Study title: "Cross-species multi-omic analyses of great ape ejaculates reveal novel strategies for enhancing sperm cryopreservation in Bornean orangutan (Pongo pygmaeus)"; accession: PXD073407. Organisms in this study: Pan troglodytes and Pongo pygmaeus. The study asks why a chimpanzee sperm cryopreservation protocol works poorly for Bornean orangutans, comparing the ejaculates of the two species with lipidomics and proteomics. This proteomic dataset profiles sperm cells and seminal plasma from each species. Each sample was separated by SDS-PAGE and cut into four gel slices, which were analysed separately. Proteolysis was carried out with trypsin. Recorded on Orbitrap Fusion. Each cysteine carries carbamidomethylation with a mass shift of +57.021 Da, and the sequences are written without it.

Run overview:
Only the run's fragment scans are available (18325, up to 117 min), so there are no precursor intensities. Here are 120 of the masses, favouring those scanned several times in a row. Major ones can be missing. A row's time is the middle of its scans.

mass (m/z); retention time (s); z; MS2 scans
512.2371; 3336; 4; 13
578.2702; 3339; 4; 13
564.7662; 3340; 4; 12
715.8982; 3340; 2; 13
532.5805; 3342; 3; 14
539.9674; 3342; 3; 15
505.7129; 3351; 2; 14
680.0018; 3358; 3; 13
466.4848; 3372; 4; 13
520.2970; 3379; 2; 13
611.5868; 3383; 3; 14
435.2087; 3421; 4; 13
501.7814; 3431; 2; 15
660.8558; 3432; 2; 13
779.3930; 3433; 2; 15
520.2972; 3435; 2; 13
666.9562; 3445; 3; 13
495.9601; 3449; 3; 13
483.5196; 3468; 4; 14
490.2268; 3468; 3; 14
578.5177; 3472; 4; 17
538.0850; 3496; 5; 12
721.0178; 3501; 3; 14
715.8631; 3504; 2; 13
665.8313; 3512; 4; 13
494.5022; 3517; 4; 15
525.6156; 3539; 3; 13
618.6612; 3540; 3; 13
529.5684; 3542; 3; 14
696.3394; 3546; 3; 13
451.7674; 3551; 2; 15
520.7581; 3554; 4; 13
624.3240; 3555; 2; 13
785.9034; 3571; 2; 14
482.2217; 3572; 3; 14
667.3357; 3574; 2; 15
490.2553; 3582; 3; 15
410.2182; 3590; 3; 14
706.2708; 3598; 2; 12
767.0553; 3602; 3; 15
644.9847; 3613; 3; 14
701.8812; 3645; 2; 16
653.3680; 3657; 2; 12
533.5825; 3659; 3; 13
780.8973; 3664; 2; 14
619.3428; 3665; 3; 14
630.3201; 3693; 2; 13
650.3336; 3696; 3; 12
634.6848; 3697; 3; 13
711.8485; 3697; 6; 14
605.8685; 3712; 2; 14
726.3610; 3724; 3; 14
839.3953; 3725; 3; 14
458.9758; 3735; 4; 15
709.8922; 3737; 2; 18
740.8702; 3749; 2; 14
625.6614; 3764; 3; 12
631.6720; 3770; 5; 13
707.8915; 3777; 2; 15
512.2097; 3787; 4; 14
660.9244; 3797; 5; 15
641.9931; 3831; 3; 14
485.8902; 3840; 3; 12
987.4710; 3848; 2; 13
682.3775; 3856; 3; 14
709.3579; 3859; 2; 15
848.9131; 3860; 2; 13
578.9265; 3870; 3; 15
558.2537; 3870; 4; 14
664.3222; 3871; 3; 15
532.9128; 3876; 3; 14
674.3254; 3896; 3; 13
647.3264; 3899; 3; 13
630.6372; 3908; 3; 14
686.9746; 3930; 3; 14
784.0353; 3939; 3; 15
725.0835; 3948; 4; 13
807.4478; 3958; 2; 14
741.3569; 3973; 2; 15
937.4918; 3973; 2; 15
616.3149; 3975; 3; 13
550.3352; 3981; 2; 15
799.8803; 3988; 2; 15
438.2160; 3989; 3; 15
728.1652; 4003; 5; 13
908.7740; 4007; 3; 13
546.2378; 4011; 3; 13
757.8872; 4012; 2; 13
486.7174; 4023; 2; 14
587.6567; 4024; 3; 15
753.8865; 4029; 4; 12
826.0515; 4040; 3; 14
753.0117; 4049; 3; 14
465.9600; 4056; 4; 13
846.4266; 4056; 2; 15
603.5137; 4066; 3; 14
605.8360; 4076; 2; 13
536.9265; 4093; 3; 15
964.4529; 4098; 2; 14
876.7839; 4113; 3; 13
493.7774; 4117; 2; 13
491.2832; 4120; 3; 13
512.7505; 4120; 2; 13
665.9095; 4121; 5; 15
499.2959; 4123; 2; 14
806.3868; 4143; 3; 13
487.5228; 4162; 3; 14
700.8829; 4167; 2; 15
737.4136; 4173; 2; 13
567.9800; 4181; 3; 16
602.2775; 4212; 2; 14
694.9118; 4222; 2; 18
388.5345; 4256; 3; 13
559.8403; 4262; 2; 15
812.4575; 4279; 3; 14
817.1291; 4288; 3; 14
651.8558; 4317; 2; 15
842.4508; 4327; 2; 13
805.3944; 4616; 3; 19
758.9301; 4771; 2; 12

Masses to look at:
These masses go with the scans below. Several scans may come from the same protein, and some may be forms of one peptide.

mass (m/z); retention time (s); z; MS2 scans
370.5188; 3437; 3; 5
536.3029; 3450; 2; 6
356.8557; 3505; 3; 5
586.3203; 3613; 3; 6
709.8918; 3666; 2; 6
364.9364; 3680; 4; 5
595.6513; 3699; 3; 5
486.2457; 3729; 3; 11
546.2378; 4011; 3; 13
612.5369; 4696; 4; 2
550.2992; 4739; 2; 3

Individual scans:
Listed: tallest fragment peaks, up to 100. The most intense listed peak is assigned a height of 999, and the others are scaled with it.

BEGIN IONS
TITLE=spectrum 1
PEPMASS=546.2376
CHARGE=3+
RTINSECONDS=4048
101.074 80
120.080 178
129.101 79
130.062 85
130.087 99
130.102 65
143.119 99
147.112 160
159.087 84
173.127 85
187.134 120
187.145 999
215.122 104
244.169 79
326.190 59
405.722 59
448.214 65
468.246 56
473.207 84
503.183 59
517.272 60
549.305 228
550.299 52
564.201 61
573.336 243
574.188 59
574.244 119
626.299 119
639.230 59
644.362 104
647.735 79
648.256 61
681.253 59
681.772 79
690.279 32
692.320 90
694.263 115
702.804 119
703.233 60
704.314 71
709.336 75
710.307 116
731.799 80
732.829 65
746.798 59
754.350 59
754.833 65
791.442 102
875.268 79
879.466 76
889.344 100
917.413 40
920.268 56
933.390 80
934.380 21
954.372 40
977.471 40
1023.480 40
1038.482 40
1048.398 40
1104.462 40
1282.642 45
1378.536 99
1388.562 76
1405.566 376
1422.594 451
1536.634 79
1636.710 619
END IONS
Ion assignments: 120.080 = imm(F), 129.101 = y(1)-H2O, 130.087 = y(1)-NH3, 147.112 = y(1), 187.145 = a(2), 448.214 = y(7)^2, 549.305 = y(5), 709.336 = y(6), 1048.398 = y(8), 1405.566 = y(11)-NH3, 1422.594 = y(11)
Possible identities: {"TIQFVDWCPTGFK + a potassium ion in place of a proton (+37.956 Da) (site open)": "fairly high, 90%"}

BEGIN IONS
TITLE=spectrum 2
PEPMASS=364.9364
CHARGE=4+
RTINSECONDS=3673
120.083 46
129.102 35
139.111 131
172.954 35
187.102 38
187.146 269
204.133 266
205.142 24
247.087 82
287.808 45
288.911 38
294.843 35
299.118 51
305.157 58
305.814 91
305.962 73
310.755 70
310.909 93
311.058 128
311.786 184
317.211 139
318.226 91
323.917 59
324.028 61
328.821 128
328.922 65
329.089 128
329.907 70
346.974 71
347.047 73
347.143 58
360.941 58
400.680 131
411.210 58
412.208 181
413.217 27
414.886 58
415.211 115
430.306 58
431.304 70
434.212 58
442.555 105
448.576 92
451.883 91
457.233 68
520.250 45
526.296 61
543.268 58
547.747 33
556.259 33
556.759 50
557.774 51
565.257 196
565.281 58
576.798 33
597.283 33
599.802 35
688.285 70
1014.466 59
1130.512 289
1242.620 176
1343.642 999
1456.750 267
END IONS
Ion assignments: none made
Possible identities: no reliable match

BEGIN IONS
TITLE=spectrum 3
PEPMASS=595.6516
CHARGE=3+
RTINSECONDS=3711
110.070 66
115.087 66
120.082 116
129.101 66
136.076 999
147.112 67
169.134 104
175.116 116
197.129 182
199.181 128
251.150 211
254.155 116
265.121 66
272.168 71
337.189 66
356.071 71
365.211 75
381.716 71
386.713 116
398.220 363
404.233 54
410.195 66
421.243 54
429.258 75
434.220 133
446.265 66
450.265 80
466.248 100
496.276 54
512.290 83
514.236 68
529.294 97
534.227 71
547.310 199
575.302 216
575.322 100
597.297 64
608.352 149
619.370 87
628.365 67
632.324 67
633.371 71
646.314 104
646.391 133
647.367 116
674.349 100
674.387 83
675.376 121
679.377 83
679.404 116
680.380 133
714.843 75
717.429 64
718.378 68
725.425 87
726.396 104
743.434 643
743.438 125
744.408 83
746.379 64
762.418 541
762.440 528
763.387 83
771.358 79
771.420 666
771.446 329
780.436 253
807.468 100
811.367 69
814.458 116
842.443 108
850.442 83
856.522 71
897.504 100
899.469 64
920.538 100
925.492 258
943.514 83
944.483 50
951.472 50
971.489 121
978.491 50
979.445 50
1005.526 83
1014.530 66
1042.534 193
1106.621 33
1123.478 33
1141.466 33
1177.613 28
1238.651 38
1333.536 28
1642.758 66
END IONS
Ion assignments: none made
Possible identities: unidentified

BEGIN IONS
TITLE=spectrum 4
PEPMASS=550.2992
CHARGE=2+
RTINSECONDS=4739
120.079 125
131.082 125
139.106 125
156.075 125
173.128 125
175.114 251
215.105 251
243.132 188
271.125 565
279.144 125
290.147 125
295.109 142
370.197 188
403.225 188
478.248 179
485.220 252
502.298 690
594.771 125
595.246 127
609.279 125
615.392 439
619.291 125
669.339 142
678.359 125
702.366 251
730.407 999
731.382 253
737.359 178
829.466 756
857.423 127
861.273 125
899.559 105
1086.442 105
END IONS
Ion assignments: 243.132 = a(2), 271.125 = b(2), 290.147 = y(2), 370.197 = b(3), 403.225 = y(3), 485.220 = b(4), 502.298 = y(4), 615.392 = y(5), 730.407 = y(6), 829.466 = y(7)
Possible identities: {"(fo)-EIVDLVLDR": "fairly high, 90%"}

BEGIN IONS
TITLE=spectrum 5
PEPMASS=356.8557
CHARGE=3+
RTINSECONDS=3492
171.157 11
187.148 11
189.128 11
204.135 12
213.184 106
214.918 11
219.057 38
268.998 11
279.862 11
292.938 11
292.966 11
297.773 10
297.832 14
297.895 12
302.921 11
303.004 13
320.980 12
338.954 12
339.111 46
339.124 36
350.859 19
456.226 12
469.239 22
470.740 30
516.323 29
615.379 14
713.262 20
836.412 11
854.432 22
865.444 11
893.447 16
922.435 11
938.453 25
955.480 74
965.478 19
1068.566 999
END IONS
Ion assignments: none made
Possible identities: no confident match

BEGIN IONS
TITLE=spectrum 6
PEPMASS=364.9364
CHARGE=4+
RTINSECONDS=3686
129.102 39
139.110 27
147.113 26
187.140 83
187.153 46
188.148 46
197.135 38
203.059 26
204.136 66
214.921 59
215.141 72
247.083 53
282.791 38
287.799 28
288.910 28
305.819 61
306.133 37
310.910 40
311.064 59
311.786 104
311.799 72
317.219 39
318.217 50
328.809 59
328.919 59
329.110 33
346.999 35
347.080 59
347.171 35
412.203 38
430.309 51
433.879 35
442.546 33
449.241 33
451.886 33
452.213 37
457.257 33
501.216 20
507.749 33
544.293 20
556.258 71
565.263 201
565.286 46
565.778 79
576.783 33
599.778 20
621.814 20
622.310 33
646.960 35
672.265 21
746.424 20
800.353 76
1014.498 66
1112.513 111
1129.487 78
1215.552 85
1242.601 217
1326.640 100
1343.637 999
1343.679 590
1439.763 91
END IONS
Ion assignments: none made
Possible identities: unassigned

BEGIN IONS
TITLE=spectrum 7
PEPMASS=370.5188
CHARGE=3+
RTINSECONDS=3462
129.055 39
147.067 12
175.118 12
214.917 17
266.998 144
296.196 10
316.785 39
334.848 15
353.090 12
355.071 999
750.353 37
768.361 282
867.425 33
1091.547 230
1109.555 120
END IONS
Ion assignments: 175.118 = y(1), 750.353 = y(6)-H2O, 768.361 = y(6), 867.425 = y(7), 1109.555 = parent
Possible identities: {"EIVDLVLDR plus a calcium ion in place of two protons (+37.947 Da), site not determined": "low, 40%"}

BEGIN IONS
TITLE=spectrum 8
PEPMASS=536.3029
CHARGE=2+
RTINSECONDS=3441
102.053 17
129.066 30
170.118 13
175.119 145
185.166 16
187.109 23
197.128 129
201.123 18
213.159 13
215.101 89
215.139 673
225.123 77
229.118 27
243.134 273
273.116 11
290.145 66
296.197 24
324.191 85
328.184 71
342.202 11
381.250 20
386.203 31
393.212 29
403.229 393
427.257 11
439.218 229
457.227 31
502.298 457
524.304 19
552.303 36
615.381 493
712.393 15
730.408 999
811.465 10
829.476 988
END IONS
Against scan 4, the neutral mass is about 27.99 Da lighter. Recurring here: that scan's y(2), y(3), y(4), y(5), y(6) and y(7). Shifted by that mass: scan 4's b(2) to 243.134, b(3) to 342.202, b(4) to 457.227.
Ion assignments: 102.053 = a(1), 175.119 = y(1), 185.166 = internal-IV-CO, 187.109 = internal-VD-CO, 201.123 = internal-DL-CO, 213.159 = internal-IV, 215.101 = internal-VD, 215.139 = a(2), 225.123 = b(2)-H2O, 229.118 = internal-DL, 243.134 = b(2), 273.116 = y(2)-NH3, 290.145 = y(2), 324.191 = b(3)-H2O, 328.184 = internal-IVD, 342.202 = b(3), 386.203 = y(3)-NH3, 403.229 = y(3), 427.257 = internal-VDLV, 439.218 = b(4)-H2O, 457.227 = b(4), 502.298 = y(4), 552.303 = b(5)-H2O, 615.381 = y(5), 712.393 = y(6)-H2O, 730.408 = y(6), 811.465 = y(7)-H2O, 829.476 = y(7)
Possible identities: {"EIVDLVLDR": "high, 99%"}

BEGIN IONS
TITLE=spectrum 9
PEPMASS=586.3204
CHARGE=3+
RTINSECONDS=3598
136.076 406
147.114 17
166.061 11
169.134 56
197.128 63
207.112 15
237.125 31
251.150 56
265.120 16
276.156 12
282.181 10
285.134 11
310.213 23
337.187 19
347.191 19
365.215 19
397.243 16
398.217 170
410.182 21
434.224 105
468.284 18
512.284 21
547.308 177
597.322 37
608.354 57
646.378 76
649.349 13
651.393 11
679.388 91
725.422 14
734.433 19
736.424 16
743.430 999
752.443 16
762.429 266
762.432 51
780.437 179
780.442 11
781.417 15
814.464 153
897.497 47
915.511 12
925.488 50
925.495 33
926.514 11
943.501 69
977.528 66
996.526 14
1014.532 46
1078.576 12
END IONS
Ion assignments: 136.076 = imm(Y), 147.114 = y(1), 169.134 = internal-PV-CO, 197.128 = internal-PV, 237.125 = internal-TY-CO, 251.150 = b(2), 265.120 = internal-TY, 276.156 = y(2), 282.181 = internal-PLA, 285.134 = internal-HF, 310.213 = internal-PVI, 347.191 = y(3), 397.243 = internal-PVIS, 398.217 = b(3), 434.224 = y(4), 468.284 = internal-PVISA, 547.308 = y(5), 597.322 = internal-PVISAE, 608.354 = b(5), 646.378 = y(6), 651.393 = a(6), 679.388 = b(6), 725.422 = y(7)-H2O, 743.430 = y(7), 752.443 = a(7), 762.429 = b(7)-H2O, 780.442 = b(7), 814.464 = y(8), 915.511 = a(8), 925.495 = b(8)-H2O, 943.501 = b(8), 977.528 = y(9), 996.526 = b(9)-H2O, 1014.532 = b(9), 1078.576 = y(10)
Possible identities: {"IHFPLATYAPVISAEK": "high, 99%"}

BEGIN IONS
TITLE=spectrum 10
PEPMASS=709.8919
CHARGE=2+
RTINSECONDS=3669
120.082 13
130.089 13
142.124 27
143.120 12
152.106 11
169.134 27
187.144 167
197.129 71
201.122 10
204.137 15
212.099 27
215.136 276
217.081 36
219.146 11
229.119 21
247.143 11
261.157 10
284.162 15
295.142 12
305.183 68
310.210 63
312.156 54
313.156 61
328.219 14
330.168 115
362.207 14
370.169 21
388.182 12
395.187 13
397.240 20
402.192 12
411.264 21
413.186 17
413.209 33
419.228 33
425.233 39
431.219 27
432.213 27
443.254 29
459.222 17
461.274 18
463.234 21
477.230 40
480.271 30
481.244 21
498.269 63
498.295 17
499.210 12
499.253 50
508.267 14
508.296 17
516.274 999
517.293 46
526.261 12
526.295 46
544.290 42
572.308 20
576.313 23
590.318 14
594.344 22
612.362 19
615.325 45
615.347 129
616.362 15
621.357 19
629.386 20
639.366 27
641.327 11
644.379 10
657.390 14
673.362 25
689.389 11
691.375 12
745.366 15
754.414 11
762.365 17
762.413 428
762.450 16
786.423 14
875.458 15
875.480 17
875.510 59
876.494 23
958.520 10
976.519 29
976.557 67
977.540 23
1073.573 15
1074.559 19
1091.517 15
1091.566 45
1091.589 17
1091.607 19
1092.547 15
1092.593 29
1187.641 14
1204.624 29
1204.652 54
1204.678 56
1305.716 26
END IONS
Ion assignments: 120.082 = imm(F), 187.144 = a(2), 197.129 = b(2)-H2O, 201.122 = internal-LD-CO, 204.137 = y(2), 215.136 = b(2), 217.081 = internal-DT, 229.119 = internal-LD, 247.143 = internal-FV, 305.183 = y(3), 310.210 = b(3)-H2O, 312.156 = internal-TLD-H2O, 328.219 = b(3), 330.168 = internal-TLD, 362.207 = internal-TIF, 402.192 = y(4)-NH3, 419.228 = y(4), 425.233 = b(4)-H2O, 431.219 = internal-TLDT, 443.254 = b(4), 461.274 = internal-TIFV, 480.271 = y(9)-NH3^2, 498.269 = y(5)-H2O, 499.253 = y(5)-NH3, 516.274 = y(5), 526.295 = b(5)-H2O, 544.290 = b(5), 615.347 = y(6), 629.386 = a(6), 639.366 = b(6)-H2O, 657.390 = b(6), 762.413 = y(7), 875.510 = y(8), 958.520 = y(9)-H2O, 976.557 = y(9), 1073.573 = y(10)-H2O, 1074.559 = y(10)-NH3, 1091.566 = y(10), 1187.641 = y(11)-NH3, 1204.652 = y(11), 1305.716 = y(12)
Possible identities: {"LTLDTIFVPNTGK": "high, 99%"}

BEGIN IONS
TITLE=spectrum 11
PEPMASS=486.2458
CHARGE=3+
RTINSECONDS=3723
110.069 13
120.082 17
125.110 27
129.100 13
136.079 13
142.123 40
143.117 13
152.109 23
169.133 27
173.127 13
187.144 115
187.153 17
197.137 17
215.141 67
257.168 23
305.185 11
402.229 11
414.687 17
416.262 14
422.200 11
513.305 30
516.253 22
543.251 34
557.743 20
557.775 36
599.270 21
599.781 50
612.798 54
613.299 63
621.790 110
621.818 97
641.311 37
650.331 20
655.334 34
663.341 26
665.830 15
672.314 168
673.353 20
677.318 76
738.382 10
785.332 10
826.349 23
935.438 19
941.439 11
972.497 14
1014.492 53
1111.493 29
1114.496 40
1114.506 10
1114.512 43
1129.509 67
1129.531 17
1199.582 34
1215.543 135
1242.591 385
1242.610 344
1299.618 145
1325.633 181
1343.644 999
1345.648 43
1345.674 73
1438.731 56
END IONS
Ion assignments: none made
Possible identities: no reliable match

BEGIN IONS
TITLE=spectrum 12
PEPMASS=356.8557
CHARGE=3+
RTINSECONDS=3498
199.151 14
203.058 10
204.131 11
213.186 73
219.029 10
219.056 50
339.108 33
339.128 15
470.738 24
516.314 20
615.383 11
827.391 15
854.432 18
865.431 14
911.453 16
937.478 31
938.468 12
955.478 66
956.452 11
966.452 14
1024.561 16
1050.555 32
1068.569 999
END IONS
Ion assignments: 204.131 = y(2), 854.432 = y(8), 865.431 = b(8), 937.478 = y(9)-H2O, 938.468 = y(9)-NH3, 955.478 = y(9)
Possible identities: {"LTLSALIDGK with a calcium ion in place of two protons (+37.947 Da) (unlocalised)": "very low, 35%"}

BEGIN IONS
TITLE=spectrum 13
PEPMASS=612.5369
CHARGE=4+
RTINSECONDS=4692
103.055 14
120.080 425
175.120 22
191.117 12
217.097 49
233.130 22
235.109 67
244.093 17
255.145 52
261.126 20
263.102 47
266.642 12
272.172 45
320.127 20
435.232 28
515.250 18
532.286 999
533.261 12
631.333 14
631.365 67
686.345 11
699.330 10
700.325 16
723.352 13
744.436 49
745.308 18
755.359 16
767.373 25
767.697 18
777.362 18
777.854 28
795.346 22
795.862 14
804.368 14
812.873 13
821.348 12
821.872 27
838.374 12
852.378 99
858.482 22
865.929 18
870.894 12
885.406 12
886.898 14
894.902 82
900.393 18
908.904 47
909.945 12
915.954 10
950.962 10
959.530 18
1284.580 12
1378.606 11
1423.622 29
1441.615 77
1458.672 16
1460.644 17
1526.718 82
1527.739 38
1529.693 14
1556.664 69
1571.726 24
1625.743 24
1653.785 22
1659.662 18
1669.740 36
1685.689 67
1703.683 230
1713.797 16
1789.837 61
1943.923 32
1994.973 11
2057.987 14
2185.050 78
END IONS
Ion assignments: 120.080 = imm(F), 175.120 = y(1), 235.109 = a(2), 244.093 = internal-DGA, 255.145 = y(2)-NH3, 263.102 = b(2), 266.642 = y(4)^2, 272.172 = y(2), 320.127 = b(3), 435.232 = y(3), 532.286 = y(4), 631.365 = y(5), 700.325 = b(7)-NH3, 744.436 = y(6), 858.482 = y(7), 959.530 = y(8), 1685.689 = b(15)-H2O, 1713.797 = y(14)-NH3, 1943.923 = y(16), 2185.050 = y(19)
Possible identities: {"FDGALNVDLTEFQTNLVPYPR and a calcium ion in place of two protons (+37.947 Da), position not fixed by the fragments": "fairly high, 90%"}

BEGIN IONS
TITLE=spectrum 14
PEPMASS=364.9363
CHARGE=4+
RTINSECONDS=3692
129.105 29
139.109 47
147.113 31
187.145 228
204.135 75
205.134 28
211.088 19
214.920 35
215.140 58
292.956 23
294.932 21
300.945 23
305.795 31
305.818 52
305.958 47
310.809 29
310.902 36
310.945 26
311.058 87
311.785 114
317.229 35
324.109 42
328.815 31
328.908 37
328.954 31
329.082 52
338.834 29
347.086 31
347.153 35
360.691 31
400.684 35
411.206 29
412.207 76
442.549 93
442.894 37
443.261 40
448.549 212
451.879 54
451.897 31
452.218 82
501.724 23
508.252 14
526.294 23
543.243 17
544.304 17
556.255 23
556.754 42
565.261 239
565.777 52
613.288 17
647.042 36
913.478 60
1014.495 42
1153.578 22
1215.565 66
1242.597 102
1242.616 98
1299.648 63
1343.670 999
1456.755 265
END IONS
Ion assignments: none made
Possible identities: not identified

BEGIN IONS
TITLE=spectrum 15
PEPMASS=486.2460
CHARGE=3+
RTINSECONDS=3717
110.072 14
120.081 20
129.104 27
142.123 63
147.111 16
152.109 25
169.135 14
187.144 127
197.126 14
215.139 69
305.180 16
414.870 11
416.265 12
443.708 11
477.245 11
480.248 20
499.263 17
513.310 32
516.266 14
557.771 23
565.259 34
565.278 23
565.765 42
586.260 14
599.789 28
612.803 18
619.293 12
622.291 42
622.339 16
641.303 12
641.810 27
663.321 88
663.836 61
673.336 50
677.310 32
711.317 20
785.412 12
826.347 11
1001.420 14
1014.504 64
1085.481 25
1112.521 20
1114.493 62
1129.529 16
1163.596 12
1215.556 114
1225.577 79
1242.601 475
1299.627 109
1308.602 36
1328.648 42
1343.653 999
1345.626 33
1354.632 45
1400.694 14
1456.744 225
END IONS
Ion assignments: none made
Possible identities: unidentified

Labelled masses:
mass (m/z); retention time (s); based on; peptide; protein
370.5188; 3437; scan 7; EIVDLVLDR with a calcium ion in place of two protons (+37.947 Da); the site is not settled (only a guess); a variant or close relative of TUBA1A, if the peptide is right
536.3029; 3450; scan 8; EIVDLVLDR; a variant or close relative of TUBA1A
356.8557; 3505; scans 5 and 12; LTLSALIDGK, carrying a calcium ion in place of two protons (+37.947 Da) at an undetermined site (only a guess); VDAC3, if the peptide is right
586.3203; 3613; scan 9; IHFPLATYAPVISAEK; TUBA1A (or a close relative)
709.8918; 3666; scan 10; LTLDTIFVPNTGK; VDAC3
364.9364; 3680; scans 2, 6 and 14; no label; -
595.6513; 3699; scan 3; no label; -
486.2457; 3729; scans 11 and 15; no label; -
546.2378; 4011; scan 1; TIQFVDWCPTGFK plus a potassium ion in place of a proton (+37.956 Da), site not determined; TUBA1A
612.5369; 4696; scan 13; FDGALNVDLTEFQTNLVPYPR with a calcium ion in place of two protons (+37.947 Da) (unlocalised); TUBA1A (or a close relative)
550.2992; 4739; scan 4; (fo)-EIVDLVLDR; a variant or close relative of TUBA1A

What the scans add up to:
- Scans 1, 4, 8, 9 and 13: 4 peptides of Tubulin alpha-1A chain (TUBA1A, A5A6J1) or of its close relatives. Scan 7 may belong here too.